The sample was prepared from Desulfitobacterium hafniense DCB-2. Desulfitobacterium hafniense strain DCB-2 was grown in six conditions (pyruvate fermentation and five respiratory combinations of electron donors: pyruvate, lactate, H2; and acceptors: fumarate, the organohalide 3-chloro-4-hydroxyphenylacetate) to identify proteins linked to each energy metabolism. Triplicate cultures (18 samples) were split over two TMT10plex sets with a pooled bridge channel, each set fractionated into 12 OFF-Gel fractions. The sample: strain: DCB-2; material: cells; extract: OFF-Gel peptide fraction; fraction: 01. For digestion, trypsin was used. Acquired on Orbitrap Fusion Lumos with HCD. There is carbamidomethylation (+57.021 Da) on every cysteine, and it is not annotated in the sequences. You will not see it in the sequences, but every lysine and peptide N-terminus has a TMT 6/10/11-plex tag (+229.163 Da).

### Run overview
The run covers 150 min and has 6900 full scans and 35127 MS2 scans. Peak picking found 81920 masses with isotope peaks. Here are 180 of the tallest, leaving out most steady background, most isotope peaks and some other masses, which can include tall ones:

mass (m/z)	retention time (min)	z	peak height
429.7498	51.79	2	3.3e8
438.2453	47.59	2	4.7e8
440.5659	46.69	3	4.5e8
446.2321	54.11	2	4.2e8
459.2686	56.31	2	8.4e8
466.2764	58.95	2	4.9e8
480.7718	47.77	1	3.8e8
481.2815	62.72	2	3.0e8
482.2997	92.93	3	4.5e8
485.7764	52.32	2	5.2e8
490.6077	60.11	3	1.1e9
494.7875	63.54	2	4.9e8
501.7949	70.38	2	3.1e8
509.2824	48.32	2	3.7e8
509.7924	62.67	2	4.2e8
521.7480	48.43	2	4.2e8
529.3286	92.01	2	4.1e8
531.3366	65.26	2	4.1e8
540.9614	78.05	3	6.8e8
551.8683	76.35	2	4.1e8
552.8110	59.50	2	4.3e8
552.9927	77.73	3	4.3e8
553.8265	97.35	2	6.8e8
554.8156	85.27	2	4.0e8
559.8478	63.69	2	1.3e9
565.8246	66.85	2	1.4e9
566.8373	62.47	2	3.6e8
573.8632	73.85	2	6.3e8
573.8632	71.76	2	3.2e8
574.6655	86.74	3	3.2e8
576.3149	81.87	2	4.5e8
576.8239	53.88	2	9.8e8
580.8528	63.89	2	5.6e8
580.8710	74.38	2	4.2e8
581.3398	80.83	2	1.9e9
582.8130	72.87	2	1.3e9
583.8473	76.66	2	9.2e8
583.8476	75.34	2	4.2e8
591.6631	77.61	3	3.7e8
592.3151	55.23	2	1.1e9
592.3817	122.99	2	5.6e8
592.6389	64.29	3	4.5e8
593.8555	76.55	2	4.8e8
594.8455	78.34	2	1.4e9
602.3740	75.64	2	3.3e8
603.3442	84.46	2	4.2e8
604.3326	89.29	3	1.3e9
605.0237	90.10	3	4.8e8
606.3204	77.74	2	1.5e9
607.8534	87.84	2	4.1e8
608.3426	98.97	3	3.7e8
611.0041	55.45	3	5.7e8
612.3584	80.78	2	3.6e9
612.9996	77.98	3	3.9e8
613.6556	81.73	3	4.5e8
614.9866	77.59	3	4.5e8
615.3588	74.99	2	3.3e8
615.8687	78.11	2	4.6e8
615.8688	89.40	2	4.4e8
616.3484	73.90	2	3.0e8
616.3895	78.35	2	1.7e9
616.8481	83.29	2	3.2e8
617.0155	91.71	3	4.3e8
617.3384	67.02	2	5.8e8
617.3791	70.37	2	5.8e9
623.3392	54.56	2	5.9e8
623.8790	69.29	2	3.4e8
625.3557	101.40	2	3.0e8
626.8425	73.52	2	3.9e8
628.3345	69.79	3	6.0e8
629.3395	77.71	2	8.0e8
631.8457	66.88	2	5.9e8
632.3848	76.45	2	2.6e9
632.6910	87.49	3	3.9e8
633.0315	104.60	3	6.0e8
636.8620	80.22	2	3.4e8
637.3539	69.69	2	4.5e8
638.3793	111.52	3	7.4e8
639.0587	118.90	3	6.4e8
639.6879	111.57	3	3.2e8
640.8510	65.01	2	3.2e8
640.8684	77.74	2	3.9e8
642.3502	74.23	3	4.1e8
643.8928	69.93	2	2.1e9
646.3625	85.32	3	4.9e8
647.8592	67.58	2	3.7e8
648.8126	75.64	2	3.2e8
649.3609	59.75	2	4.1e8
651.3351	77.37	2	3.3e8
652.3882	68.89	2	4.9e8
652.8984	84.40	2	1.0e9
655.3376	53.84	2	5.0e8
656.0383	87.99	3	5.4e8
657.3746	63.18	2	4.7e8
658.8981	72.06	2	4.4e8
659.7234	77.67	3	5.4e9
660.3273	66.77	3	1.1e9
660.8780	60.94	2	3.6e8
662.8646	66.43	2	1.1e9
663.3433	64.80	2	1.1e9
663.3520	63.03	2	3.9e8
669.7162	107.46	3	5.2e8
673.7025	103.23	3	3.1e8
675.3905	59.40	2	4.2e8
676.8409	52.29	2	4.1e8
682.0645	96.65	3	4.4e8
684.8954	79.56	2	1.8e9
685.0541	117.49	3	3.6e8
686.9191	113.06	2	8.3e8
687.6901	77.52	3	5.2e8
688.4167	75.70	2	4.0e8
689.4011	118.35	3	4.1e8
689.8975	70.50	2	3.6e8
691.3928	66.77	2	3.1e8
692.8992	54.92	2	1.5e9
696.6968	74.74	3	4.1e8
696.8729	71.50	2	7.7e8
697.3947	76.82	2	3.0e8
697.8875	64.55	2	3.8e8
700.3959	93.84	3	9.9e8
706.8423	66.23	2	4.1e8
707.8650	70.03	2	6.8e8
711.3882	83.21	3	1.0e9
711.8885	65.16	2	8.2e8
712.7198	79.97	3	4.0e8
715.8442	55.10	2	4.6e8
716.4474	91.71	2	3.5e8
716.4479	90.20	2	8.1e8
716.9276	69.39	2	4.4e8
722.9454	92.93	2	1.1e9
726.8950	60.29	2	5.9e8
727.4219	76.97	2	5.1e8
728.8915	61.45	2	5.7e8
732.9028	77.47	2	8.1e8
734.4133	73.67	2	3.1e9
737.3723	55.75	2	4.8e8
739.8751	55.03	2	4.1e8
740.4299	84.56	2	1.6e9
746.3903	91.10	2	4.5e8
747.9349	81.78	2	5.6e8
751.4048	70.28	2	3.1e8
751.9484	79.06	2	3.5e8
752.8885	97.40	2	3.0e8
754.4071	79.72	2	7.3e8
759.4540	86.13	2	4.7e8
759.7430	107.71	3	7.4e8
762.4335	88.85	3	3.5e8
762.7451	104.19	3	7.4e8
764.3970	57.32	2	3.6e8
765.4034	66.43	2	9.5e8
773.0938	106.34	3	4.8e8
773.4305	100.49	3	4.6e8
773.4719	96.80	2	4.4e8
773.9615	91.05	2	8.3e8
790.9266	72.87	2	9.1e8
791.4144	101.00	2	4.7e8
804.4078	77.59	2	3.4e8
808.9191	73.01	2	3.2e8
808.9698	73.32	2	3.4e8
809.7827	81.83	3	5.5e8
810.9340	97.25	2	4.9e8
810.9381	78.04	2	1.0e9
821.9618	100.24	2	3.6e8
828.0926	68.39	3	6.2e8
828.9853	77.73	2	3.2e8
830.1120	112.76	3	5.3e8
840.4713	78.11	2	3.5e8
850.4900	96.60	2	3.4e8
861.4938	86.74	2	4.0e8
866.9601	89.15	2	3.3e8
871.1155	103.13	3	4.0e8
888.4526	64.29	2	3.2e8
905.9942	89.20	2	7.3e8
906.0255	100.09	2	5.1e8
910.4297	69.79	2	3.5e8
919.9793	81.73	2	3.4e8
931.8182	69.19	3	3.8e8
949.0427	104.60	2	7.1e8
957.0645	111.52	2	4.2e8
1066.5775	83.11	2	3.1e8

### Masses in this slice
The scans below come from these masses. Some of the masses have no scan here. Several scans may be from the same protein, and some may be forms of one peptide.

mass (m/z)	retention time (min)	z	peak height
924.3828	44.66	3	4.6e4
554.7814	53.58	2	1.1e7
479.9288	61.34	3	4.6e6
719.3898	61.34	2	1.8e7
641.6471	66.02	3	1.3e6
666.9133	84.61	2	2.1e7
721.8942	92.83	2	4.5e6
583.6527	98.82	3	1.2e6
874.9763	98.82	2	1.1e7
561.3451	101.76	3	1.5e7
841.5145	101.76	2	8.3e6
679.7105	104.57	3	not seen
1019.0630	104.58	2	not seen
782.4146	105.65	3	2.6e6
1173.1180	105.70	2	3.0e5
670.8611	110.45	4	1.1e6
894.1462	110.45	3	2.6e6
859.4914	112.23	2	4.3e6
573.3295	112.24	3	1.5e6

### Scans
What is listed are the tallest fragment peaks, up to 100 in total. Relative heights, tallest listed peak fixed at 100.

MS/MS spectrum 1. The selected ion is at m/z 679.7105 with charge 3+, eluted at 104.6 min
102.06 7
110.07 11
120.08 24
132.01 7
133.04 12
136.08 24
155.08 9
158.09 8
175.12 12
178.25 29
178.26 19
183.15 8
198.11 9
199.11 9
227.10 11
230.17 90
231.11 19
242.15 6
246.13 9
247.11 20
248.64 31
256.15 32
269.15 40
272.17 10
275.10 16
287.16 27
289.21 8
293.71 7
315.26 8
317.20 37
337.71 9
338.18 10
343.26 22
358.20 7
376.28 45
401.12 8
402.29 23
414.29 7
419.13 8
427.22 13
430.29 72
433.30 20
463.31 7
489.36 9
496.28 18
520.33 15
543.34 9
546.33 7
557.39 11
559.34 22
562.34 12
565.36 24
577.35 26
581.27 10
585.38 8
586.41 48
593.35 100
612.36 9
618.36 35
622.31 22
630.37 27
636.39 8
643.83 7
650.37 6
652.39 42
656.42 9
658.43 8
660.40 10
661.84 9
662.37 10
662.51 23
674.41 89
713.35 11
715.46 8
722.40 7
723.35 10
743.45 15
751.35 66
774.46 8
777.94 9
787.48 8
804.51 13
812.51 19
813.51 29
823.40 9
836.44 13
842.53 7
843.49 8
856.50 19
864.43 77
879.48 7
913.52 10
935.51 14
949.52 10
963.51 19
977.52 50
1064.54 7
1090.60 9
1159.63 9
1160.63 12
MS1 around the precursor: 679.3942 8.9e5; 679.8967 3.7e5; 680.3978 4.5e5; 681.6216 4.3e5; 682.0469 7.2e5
Top candidate: YGGDELLICLPGSGK [99%]
Explained peaks: 102.06 (immonium E), 133.04 (immonium C(cam)), 136.08 (immonium Y), 230.17 (cleaved tag), 337.71 (y5^2), 376.28 (y1), 433.30 (y2), 520.33 (y3), 559.34 (y4-18), 577.35 (y4), 622.31 (b4), 674.41 (y5), 723.35 (a5), 751.35 (b5), 836.44 (a6), 864.43 (b6), 949.52 (a7), 977.52 (b7), 1090.60 (b8)

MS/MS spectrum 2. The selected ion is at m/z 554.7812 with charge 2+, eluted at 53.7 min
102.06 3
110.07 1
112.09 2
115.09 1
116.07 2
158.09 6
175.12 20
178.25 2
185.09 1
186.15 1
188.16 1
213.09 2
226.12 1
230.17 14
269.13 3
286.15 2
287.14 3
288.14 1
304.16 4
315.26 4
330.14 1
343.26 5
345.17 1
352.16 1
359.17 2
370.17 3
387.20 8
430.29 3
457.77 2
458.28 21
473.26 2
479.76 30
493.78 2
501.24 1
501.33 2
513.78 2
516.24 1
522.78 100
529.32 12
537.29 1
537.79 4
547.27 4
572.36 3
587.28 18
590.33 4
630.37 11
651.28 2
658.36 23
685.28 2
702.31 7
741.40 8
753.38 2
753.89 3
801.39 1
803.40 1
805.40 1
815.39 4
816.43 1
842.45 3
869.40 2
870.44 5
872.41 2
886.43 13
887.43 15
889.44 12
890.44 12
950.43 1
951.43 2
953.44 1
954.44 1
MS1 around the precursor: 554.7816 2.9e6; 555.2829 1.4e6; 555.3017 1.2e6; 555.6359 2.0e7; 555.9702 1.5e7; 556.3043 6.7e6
Top candidate: LDAEM[Oxidation]ER [99%]
Explained peaks: 102.06 (immonium E), 112.09 (immonium R-17), 158.09 (y1-17), 175.12 (y1), 230.17 (cleaved tag), 286.15 (y2-18), 287.14 (y2-17), 304.16 (y2), 315.26 (a1), 343.26 (b1), 387.20 (y3-64), 430.29 (a2), 458.28 (b2), 501.33 (a3), 516.24 (y4-64), 522.78 (p-64^2), 529.32 (b3), 587.28 (y5-64), 630.37 (a4), 651.28 (y5), 658.36 (b4), 702.31 (y6-64), 741.40 (b5-64), 805.40 (b5), 870.44 (b6-64)

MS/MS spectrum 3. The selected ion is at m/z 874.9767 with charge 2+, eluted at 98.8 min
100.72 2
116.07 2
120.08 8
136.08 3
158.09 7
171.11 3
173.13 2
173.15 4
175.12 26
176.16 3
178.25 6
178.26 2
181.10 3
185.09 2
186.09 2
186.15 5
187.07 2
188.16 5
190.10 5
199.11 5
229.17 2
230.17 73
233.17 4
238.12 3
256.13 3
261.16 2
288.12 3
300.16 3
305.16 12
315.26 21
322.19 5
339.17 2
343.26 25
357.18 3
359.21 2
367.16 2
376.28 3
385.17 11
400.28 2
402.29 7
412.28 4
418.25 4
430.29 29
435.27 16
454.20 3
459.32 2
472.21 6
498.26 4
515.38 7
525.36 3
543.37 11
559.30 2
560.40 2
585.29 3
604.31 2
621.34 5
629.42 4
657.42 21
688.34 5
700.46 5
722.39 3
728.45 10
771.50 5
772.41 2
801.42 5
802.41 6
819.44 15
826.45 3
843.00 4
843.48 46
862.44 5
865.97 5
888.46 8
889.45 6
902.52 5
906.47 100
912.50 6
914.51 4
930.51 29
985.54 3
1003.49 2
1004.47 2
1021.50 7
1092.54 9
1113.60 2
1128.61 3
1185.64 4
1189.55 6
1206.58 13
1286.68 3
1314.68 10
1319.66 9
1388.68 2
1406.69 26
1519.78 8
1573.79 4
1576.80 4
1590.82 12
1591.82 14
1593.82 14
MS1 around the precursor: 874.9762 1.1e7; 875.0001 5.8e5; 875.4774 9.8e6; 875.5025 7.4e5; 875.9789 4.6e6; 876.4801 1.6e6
Top candidate: LSLNADSPTGELFR [99%]
Explained peaks: 120.08 (immonium F), 158.09 (y1-17), 171.11 (int(PT-28)), 175.12 (y1), 181.10 (int(PT-18)), 185.09 (int(SP)), 186.09 (int(NA)), 187.07 (int(AD)), 199.11 (int(PT)), 230.17 (cleaved tag), 233.17 (int(LF-28)), 238.12 (int(PTG-18)), 256.13 (int(PTG)), 261.16 (int(LF)), 288.12 (int(TGE)), 300.16 (int(GEL)), 305.16 (y2-17), 315.26 (a1), 322.19 (y2), 343.26 (b1), 385.17 (int(PTGE)), 402.29 (a2), 412.28 (b2-18), 418.25 (y3-17), 430.29 (b2), 435.27 (y3), 498.26 (int(PTGEL)), 515.38 (a3), 525.36 (b3-18), 543.37 (b3), 604.31 (y5-17), 621.34 (y5), 629.42 (a4), 657.42 (b4), 700.46 (a5), 722.39 (y6), 728.45 (b5), 801.42 (y7-18), 802.41 (y7-17), 819.44 (y7), 826.45 (b6-17), 843.48 (b6), 865.97 (p-18^2), 888.46 (y8-18), 889.45 (y8-17), 902.52 (a7), 906.47 (y8), 912.50 (b7-18), 930.51 (b7), 1003.49 (y9-18), 1004.47 (y9-17), 1021.50 (y9), 1092.54 (y10), 1128.61 (b9), 1185.64 (b10), 1189.55 (y11-17), 1206.58 (y11), 1286.68 (a11), 1314.68 (b11), 1319.66 (y12), 1388.68 (y13-18), 1406.69 (y13)
Probable co-eluting peptide: EAEELIAQIM[Oxidation]K (2+, m/z 875.00): 376.28 (y1), 559.30 (b3), 688.34 (b4), 914.51 (b6), 985.54 (b7), 1113.60 (b8)

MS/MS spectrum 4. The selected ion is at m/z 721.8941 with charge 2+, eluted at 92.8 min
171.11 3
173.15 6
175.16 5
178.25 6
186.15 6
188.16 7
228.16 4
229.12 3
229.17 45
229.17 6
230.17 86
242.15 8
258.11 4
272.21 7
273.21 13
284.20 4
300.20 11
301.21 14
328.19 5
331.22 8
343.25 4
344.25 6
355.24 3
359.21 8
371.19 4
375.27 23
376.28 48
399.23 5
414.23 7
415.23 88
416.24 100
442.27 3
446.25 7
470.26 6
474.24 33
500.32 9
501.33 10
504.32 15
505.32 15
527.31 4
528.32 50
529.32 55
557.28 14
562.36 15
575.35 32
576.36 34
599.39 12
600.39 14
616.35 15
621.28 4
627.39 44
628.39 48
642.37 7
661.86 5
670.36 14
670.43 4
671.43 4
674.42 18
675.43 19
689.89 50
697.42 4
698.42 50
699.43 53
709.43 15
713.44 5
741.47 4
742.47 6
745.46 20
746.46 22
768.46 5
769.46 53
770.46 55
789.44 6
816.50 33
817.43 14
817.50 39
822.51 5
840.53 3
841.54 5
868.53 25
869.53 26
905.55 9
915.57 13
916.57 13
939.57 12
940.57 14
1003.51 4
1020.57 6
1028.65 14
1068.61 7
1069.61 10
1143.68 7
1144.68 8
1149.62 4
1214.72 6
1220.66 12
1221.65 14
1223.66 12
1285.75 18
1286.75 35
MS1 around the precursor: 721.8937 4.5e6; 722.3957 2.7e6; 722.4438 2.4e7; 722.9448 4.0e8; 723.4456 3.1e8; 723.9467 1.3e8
Top candidate: EDM[Oxidation]IFWK [90%]
Explained peaks: 230.17 (cleaved tag), 331.22 (a1), 359.21 (b1), 376.28 (y1), 446.25 (a2), 474.24 (b2), 557.28 (b3-64), 562.36 (y2), 621.28 (b3), 670.36 (b4-64), 689.89 (p-64^2), 709.43 (y3), 817.43 (b5-64), 822.51 (y4), 905.55 (y5-64), 1003.51 (b6-64), 1020.57 (y6-64)

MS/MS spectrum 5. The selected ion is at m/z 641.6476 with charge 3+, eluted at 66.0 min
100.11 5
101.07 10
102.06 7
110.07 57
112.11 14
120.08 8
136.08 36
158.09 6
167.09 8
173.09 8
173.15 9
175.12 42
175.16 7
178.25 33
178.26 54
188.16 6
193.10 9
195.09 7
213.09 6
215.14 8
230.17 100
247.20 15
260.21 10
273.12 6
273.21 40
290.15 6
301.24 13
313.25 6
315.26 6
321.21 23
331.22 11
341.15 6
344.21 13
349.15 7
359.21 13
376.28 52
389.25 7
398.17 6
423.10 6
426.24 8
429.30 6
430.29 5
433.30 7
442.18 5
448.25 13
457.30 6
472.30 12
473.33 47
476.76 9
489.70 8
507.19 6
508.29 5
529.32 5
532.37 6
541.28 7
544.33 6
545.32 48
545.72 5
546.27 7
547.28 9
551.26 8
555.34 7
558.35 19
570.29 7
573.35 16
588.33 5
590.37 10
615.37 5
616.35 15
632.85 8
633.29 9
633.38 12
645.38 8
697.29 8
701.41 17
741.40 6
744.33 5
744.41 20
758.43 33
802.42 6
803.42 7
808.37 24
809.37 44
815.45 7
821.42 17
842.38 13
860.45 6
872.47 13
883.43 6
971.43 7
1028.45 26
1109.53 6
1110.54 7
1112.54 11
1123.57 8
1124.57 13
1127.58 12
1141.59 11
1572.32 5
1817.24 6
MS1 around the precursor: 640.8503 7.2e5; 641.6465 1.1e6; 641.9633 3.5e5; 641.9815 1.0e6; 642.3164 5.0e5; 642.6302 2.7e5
Top candidate: ELTQGHGEGAYGFGDR [99%]
Explained peaks: 101.07 (immonium Q), 102.06 (immonium E), 110.07 (immonium H), 120.08 (immonium F), 136.08 (immonium Y), 158.09 (y1-17), 175.12 (y1), 230.17 (cleaved tag), 273.12 (y2-17), 290.15 (y2), 331.22 (a1), 359.21 (b1), 448.25 (b6^2), 472.30 (b2), 476.76 (b7^2), 541.28 (b8^2), 551.26 (y5), 555.34 (b3-18), 573.35 (b3), 697.29 (y6-17), 701.41 (b4), 741.40 (b5-17), 758.43 (b5), 842.38 (y8), 971.43 (y9), 1028.45 (y10)

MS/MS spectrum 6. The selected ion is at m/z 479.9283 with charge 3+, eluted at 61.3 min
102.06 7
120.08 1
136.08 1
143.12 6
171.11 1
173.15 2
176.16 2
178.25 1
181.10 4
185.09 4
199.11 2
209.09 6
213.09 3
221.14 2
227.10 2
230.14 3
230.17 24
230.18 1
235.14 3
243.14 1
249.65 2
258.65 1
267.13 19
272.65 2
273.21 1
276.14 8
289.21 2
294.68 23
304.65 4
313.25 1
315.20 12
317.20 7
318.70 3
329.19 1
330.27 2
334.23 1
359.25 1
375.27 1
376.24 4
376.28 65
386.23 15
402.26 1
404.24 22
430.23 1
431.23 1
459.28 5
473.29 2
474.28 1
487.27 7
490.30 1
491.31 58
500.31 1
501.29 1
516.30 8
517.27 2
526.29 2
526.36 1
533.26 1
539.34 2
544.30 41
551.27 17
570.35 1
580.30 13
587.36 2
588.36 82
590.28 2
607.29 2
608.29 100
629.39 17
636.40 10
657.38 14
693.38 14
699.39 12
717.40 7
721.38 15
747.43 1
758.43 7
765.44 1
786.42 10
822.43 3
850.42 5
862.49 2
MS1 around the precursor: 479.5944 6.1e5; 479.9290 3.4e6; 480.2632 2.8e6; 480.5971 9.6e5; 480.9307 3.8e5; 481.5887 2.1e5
Top candidate: SSM[Oxidation]GLEPDK [99%]
Explained peaks: 102.06 (immonium E), 143.12 (int(GL-28)), 171.11 (int(GL)), 185.09 (int(PD-28)), 199.11 (int(EP-28)), 209.09 (int(EP-18)), 213.09 (int(PD)), 227.10 (int(EP)), 230.17 (cleaved tag), 243.14 (int(LE)), 289.21 (a1), 294.68 (y3^2), 317.20 (b1), 359.25 (y1-17), 376.24 (a2), 376.28 (y1), 386.23 (b2-18), 404.24 (b2), 473.29 (y2-18), 474.28 (y2-17), 487.27 (b3-64), 491.31 (y2), 533.26 (b3-18), 544.30 (b4-64), 551.27 (b3), 570.35 (y3-18), 580.30 (a4), 588.36 (y3), 590.28 (b4-18), 608.29 (b4), 657.38 (b5-64), 693.38 (a5), 699.39 (y4-18), 717.40 (y4), 721.38 (b5), 786.42 (b6-64), 822.43 (a6), 850.42 (b6)

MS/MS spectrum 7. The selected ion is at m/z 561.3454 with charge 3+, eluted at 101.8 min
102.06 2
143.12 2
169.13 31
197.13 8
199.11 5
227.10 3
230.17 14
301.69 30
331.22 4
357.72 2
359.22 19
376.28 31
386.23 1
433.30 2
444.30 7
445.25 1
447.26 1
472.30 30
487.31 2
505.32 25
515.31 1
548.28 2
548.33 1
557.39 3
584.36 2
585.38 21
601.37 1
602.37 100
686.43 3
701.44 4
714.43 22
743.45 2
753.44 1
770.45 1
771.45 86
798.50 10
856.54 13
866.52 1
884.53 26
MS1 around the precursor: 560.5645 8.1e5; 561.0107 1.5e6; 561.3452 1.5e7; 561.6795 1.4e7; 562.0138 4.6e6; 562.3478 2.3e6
Top candidate: EILEGIPVPEK [99%]
Explained peaks: 102.06 (immonium E), 169.13 (int(PV-28)), 197.13 (int(PV)), 199.11 (int(PE-28)), 227.10 (int(PE)), 230.17 (cleaved tag), 301.69 (y3^2), 331.22 (a1), 359.22 (b1), 376.28 (y1), 444.30 (a2), 472.30 (b2), 487.31 (y2-18), 505.32 (y2), 557.39 (a3), 584.36 (y3-18), 585.38 (b3), 602.37 (y3), 686.43 (a4), 701.44 (y4), 714.43 (b4), 743.45 (a5), 753.44 (b5-18), 771.45 (b5), 798.50 (y5), 856.54 (a6), 866.52 (b6-18), 884.53 (b6)

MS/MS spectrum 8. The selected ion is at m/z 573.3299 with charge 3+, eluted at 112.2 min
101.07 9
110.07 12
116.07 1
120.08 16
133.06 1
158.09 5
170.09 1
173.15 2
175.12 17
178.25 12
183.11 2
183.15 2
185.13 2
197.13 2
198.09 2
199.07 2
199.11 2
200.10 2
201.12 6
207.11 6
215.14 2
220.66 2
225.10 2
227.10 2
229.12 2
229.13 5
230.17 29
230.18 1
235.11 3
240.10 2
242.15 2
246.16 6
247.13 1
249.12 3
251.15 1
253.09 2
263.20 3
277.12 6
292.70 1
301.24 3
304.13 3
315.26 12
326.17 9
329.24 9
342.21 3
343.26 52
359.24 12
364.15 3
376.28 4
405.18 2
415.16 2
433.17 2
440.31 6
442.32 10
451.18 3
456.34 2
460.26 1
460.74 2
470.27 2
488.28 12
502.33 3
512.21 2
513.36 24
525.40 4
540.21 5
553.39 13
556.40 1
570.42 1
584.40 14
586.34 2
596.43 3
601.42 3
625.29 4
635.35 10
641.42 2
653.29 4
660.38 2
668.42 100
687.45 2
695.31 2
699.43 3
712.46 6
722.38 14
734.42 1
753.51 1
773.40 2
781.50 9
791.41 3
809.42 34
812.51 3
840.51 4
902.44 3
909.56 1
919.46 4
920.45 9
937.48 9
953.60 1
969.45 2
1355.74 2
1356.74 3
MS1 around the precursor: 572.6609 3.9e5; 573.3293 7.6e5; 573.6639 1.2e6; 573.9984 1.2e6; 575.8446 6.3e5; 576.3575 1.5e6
Top candidate: LPIDIQSSFELAR [99%]
Explained peaks: 101.07 (immonium Q), 120.08 (immonium F), 158.09 (y1-17), 175.12 (y1), 185.13 (int(LA)), 201.12 (int(ID-28)), 207.11 (int(SF-28)), 229.12 (int(ID)), 229.13 (y2-17), 230.17 (cleaved tag), 235.11 (int(SF)), 242.15 (int(IQ)), 246.16 (y2), 249.12 (int(FE-28)), 277.12 (int(FE)), 315.26 (a1), 326.17 (int(PID)), 342.21 (y3-17), 343.26 (b1), 359.24 (y3), 364.15 (int(SFE)), 440.31 (b2), 451.18 (int(SSFE)), 470.27 (y4-18), 488.28 (y4), 525.40 (a3), 553.39 (b3), 635.35 (y5), 668.42 (b4), 722.38 (y6), 753.51 (a5), 781.50 (b5), 791.41 (y7-18), 809.42 (y7), 909.56 (b6), 919.46 (y8-18), 920.45 (y8-17), 937.48 (y8)

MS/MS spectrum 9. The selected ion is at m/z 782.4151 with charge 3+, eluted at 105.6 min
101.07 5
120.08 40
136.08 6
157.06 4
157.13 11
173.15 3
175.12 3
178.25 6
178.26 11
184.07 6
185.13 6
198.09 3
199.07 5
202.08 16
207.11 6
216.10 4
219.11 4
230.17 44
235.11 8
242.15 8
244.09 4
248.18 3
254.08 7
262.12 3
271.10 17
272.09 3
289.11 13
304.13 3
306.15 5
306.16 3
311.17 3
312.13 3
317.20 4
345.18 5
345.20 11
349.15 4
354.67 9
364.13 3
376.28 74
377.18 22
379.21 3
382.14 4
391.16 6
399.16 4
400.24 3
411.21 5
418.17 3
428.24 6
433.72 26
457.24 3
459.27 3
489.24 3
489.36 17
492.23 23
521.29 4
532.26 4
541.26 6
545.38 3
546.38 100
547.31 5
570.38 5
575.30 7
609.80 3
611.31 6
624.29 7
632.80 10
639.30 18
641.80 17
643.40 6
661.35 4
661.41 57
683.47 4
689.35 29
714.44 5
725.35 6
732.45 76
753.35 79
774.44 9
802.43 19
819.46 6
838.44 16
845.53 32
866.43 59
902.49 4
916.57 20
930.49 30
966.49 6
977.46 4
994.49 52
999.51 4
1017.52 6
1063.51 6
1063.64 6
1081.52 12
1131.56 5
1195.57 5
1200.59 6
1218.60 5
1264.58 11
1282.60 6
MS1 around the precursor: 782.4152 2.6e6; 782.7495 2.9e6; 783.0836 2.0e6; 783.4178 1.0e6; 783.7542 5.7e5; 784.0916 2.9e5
Top candidate: DM[Oxidation]FNLQSNSFAIADGLK [99%]
Explained peaks: 101.07 (immonium Q), 120.08 (immonium F), 157.13 (int(AI-28)), 184.07 (int(SN-18)), 185.13 (int(AI)), 198.09 (int(QS-18)), 202.08 (int(SN)), 207.11 (int(SF-28)), 216.10 (int(QS)), 219.11 (int(FA)), 230.17 (cleaved tag), 235.11 (int(SF)), 242.15 (int(LQ)), 244.09 (int(ADG)), 262.12 (int(FN)), 271.10 (int(SNS-18)), 289.11 (int(SNS)), 306.15 (int(SFA)), 317.20 (a1), 345.20 (b1), 349.15 (int(NSF)), 376.28 (y1), 428.24 (b2-64), 489.36 (y2), 492.23 (b2), 546.38 (y3), 575.30 (b3-64), 611.31 (a3), 639.30 (b3), 643.40 (y4-18), 661.41 (y4), 689.35 (b4-64), 714.44 (y5-18), 725.35 (a4), 732.45 (y5), 753.35 (b4), 802.43 (b5-64), 838.44 (a5), 845.53 (y6), 866.43 (b5), 916.57 (y7), 930.49 (b6-64), 966.49 (a6), 977.46 (b6-17), 994.49 (b6), 1017.52 (b7-64), 1063.51 (b7-18), 1063.64 (y8), 1081.52 (b7), 1131.56 (b8-64), 1195.57 (b8), 1218.60 (b9-64), 1264.58 (b9-18), 1282.60 (b9)

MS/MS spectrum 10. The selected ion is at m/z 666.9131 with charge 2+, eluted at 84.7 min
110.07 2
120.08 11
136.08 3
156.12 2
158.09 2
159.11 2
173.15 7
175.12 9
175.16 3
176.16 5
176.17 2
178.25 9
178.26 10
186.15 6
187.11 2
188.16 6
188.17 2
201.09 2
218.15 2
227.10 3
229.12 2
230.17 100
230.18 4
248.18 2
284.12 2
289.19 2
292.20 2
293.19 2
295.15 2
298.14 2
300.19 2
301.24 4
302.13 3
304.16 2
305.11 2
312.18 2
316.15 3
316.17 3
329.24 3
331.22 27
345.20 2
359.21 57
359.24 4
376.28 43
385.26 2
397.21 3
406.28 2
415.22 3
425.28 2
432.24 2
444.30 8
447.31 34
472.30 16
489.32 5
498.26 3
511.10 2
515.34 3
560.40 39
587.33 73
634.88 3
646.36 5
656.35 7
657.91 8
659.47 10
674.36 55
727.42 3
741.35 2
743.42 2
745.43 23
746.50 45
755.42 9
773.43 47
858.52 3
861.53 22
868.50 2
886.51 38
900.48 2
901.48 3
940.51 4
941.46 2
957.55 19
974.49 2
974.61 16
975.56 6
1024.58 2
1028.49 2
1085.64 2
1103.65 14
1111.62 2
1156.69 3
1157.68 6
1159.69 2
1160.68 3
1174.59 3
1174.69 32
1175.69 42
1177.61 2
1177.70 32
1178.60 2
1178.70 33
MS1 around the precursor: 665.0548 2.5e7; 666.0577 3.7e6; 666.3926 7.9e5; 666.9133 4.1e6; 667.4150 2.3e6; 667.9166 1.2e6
Top candidate: EIDSVLAK [99%]
Explained peaks: 159.11 (int(SV-28)), 187.11 (int(SV)), 229.12 (int(ID)), 230.17 (cleaved tag), 284.12 (int(DSV-18)), 298.14 (int(IDS-18)), 300.19 (int(SVL)), 302.13 (int(DSV)), 316.15 (int(IDS)), 331.22 (a1), 359.21 (b1), 376.28 (y1), 415.22 (int(IDSV)), 444.30 (a2), 447.31 (y2), 472.30 (b2), 560.40 (y3), 587.33 (b3), 646.36 (a4), 656.35 (b4-18), 657.91 (p-18^2), 659.47 (y4), 674.36 (b4), 745.43 (a5), 746.50 (y5), 755.42 (b5-18), 773.43 (b5), 858.52 (a6), 861.53 (y6), 868.50 (b6-18), 886.51 (b6), 957.55 (b7), 974.61 (y7)

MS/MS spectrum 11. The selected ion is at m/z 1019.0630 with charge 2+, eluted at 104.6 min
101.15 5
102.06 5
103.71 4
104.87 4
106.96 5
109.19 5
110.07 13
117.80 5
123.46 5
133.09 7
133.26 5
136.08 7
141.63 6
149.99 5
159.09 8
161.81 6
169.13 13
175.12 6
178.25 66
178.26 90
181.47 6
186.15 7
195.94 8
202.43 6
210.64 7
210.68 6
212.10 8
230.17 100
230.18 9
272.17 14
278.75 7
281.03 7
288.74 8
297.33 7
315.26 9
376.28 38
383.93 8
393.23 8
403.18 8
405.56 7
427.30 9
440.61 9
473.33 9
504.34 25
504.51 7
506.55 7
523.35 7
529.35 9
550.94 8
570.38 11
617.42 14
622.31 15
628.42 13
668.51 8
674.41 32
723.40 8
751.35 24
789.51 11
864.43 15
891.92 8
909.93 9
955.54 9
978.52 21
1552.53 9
The same neutral mass as scan 1, at another charge and at about the same time. Shared peaks include scan 1's b4, b5, b6, y1 and y5.
Top candidate: YGGDELLICLPGSGK [90%]
Explained peaks: 102.06 (immonium E), 136.08 (immonium Y), 230.17 (cleaved tag), 376.28 (y1), 393.23 (b1), 622.31 (b4), 674.41 (y5), 751.35 (b5), 864.43 (b6)

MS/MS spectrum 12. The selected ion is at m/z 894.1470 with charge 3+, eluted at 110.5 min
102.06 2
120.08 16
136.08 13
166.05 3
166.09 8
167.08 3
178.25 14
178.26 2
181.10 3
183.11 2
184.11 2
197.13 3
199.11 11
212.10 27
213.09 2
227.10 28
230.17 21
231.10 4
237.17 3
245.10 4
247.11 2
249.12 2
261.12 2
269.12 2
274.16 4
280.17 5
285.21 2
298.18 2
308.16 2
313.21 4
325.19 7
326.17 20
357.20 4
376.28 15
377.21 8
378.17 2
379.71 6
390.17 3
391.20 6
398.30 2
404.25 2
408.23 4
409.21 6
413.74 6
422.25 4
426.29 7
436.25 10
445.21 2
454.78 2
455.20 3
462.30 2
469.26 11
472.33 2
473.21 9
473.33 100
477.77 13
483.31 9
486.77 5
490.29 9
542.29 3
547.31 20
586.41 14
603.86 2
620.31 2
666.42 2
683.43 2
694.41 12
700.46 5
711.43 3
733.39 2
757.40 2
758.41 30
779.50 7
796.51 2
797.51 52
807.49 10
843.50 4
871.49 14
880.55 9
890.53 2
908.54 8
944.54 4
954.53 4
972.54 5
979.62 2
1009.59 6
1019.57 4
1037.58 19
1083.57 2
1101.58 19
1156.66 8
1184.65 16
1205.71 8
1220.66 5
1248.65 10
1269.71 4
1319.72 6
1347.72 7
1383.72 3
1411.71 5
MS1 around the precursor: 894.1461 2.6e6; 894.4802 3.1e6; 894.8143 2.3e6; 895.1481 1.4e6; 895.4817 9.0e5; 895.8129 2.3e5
Top candidate: M[Oxidation]LGPNITEFYPEVM[Oxidation]PNLPK [99%]
Explained peaks: 102.06 (immonium E), 120.08 (immonium F), 136.08 (immonium Y), 184.11 (int(PN-28)), 199.11 (int(PE-28)), 212.10 (int(PN)), 213.09 (int(TE-18)), 227.10 (int(PE)), 230.17 (cleaved tag), 231.10 (int(TE)), 237.17 (y2^2), 245.10 (int(M[Oxidation]P)), 247.11 (int(VM[Oxidation])), 261.12 (int(YP)), 269.12 (int(GPN)), 308.16 (int(PEV-18)), 325.19 (int(PNI)), 326.17 (int(PEV)), 376.28 (y1), 377.21 (b1), 378.17 (int(TEF)), 390.17 (int(YPE)), 426.29 (b2-64), 462.30 (a2), 473.21 (int(PEVM[Oxidation])), 473.33 (y2), 483.31 (b3-64), 490.29 (b2), 547.31 (b3), 586.41 (y3), 683.43 (y4-17), 694.41 (b5-64), 700.46 (y4), 758.41 (b5), 797.51 (y5), 807.49 (b6-64), 843.50 (a6), 871.49 (b6), 880.55 (y6-64), 908.54 (b7-64), 944.54 (y6), 954.53 (b7-18), 972.54 (b7), 979.62 (y7-64), 1037.58 (b8-64), 1083.57 (b8-18), 1101.58 (b8), 1184.65 (b9-64), 1205.71 (y9-64), 1220.66 (a9), 1248.65 (b9), 1269.71 (y9), 1347.72 (b10-64), 1383.72 (a10), 1411.71 (b10)

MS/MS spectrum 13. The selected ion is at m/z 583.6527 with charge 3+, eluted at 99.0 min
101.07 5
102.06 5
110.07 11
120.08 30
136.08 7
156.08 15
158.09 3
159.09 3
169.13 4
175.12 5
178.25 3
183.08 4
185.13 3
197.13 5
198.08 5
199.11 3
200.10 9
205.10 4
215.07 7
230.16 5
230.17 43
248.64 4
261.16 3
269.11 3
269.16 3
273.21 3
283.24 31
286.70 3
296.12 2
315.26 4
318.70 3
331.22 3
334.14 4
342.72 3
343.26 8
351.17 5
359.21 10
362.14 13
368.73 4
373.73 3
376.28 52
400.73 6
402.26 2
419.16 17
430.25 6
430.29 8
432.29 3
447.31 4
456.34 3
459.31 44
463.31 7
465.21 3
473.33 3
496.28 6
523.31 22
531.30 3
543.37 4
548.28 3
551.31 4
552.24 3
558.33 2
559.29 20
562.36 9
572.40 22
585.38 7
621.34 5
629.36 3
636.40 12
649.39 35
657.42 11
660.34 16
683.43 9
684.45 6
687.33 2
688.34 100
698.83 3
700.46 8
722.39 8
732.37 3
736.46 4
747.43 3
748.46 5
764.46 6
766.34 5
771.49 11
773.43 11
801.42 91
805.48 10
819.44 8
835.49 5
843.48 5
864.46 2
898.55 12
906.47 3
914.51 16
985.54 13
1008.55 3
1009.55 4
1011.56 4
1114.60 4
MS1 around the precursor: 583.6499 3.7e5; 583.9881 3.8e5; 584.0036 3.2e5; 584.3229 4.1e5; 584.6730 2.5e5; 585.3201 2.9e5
The same neutral mass as scan 3, at another charge and at about the same time. The peaks in common include that scan's b3, b4, b6, y1, y5, y6, y7 and y8.
Top candidate: LSLNADSPTGELFR [99%]
Explained peaks: 102.06 (immonium E), 120.08 (immonium F), 158.09 (y1-17), 175.12 (y1), 230.17 (cleaved tag), 315.26 (a1), 343.26 (b1), 430.29 (b2), 543.37 (b3), 621.34 (y5), 657.42 (b4), 722.39 (y6), 801.42 (y7-18), 819.44 (y7), 843.48 (b6), 906.47 (y8), 1009.55 (b8-18)
Probable co-eluting peptide: EAEELIAQIM[Oxidation]K (3+, m/z 583.67): 376.28 (y1), 430.25 (b2), 523.31 (y2), 559.29 (b3), 636.40 (y3), 688.34 (b4), 764.46 (y4), 835.49 (y5), 914.51 (b6), 985.54 (b7)

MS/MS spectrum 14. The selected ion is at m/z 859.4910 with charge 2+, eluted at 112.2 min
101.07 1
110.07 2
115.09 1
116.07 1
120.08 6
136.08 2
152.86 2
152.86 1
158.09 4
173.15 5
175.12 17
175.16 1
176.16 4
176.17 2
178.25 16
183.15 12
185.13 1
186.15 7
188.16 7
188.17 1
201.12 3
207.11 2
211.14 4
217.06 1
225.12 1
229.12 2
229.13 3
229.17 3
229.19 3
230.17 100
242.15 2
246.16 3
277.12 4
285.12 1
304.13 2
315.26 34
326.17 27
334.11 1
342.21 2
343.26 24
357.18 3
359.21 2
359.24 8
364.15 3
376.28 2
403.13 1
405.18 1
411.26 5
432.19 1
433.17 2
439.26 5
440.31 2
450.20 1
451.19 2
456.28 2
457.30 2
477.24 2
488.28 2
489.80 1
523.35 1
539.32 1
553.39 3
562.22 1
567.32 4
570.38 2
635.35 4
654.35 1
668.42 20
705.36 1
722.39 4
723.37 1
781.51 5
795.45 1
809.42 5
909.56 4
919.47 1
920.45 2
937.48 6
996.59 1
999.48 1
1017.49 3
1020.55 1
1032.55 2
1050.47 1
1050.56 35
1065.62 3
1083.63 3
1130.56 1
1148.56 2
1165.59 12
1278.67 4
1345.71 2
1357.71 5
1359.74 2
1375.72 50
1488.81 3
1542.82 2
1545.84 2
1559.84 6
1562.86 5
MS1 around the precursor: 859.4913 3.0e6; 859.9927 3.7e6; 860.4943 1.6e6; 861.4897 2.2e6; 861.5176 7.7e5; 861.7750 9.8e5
Same neutral mass as scan 8, at another charge and at about the same time. The peaks in common include that scan's y1, y2, y3, y4, y5, y6, y7 and y8.
Top candidate: LPIDIQSSFELAR [99%]
Explained peaks: 101.07 (immonium Q), 120.08 (immonium F), 158.09 (y1-17), 175.12 (y1), 183.15 (int(PI-28)), 185.13 (int(LA)), 201.12 (int(ID-28)), 211.14 (int(PI)), 229.12 (int(ID)), 229.13 (y2-17), 230.17 (cleaved tag), 242.15 (int(IQ)), 246.16 (y2), 277.12 (int(FE)), 315.26 (a1), 326.17 (int(PID)), 342.21 (y3-17), 343.26 (b1), 357.18 (int(DIQ)), 359.24 (y3), 364.15 (int(SFE)), 439.26 (int(PIDI)), 440.31 (b2), 450.20 (int(QSSF)), 451.19 (int(SSFE)), 477.24 (int(SFEL)), 488.28 (y4), 553.39 (b3), 567.32 (int(PIDIQ)), 635.35 (y5), 654.35 (int(PIDIQS)), 668.42 (b4), 705.36 (y6-17), 722.39 (y6), 781.51 (b5), 809.42 (y7), 909.56 (b6), 919.47 (y8-18), 920.45 (y8-17), 937.48 (y8), 996.59 (b7), 1032.55 (y9-18), 1050.56 (y9), 1065.62 (b8-18), 1083.63 (b8), 1148.56 (y10-17), 1165.59 (y10), 1278.67 (y11), 1357.71 (y12-18), 1359.74 (b10), 1375.72 (y12)

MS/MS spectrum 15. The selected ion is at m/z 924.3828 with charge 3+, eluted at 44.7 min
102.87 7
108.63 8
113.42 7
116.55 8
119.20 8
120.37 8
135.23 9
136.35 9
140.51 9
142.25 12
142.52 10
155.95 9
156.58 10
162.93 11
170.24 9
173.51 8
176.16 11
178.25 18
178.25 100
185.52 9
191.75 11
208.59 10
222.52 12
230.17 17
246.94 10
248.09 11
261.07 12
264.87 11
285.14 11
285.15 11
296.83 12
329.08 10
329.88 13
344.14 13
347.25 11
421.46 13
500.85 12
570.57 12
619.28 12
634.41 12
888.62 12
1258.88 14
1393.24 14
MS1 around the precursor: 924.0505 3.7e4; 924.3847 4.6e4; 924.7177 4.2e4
Top candidate: unassigned

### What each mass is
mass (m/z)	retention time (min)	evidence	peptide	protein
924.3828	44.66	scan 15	unassigned	-
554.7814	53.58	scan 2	LDAEM[Oxidation]ER	Geranylgeranyl pyrophosphate synthase-like protein (B8FY62)
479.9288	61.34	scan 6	SSM[Oxidation]GLEPDK	4Fe-4S ferredoxin iron-sulfur binding domain protein (B8FRK2)
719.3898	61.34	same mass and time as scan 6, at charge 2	SSM[Oxidation]GLEPDK	4Fe-4S ferredoxin iron-sulfur binding domain protein (B8FRK2)
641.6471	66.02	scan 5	ELTQGHGEGAYGFGDR	Geranylgeranyl pyrophosphate synthase-like protein (B8FY62)
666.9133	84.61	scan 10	EIDSVLAK	Geranylgeranyl pyrophosphate synthase-like protein (B8FY62)
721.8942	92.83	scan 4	EDM[Oxidation]IFWK	YdjI (B8G040)
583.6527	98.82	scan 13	LSLNADSPTGELFR	Geranylgeranyl pyrophosphate synthase-like protein (B8FY62)
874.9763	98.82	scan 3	LSLNADSPTGELFR	Geranylgeranyl pyrophosphate synthase-like protein (B8FY62)
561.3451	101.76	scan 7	EILEGIPVPEK	Geranylgeranyl pyrophosphate synthase-like protein (B8FY62)
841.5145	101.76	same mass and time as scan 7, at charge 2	EILEGIPVPEK	Geranylgeranyl pyrophosphate synthase-like protein (B8FY62)
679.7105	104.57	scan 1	YGGDELLICLPGSGK	Diguanylate cyclase (B8FQ24)
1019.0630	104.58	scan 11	YGGDELLICLPGSGK	Diguanylate cyclase (B8FQ24)
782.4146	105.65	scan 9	DM[Oxidation]FNLQSNSFAIADGLK	YdjI (B8G040)
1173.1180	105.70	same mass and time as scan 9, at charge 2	DM[Oxidation]FNLQSNSFAIADGLK	YdjI (B8G040)
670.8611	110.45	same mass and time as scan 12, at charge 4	M[Oxidation]LGPNITEFYPEVM[Oxidation]PNLPK	4Fe-4S ferredoxin iron-sulfur binding domain protein (B8FRK2)
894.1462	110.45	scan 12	M[Oxidation]LGPNITEFYPEVM[Oxidation]PNLPK	4Fe-4S ferredoxin iron-sulfur binding domain protein (B8FRK2)
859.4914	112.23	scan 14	LPIDIQSSFELAR	Diguanylate cyclase (B8FQ24)
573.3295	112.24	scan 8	LPIDIQSSFELAR	Diguanylate cyclase (B8FQ24)

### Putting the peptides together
- Scans 1, 8, 11 and 14: 2 peptides of Diguanylate cyclase (Dhaf_3467, B8FQ24). These scans cover residues 140-152 and 201-215 of its 284 residues.
- Scans 2, 3, 5, 7, 10 and 13: 5 peptides of Geranylgeranyl pyrophosphate synthase-like protein (Dhaf_0098, B8FY62). These scans cover residues 12-19, 22-28, 32-45, 249-264 and 295-305 of its 318 residues.
- Scans 4 and 9: 2 peptides of YdjI (Dhaf_3078, B8G040). These scans cover residues 19-25 and 176-192 of its 330 residues.
- Scans 6 and 12: 2 peptides of 4Fe-4S ferredoxin iron-sulfur binding domain protein (Dhaf_3746, B8FRK2). These scans cover residues 17-35 and 39-47 of its 135 residues.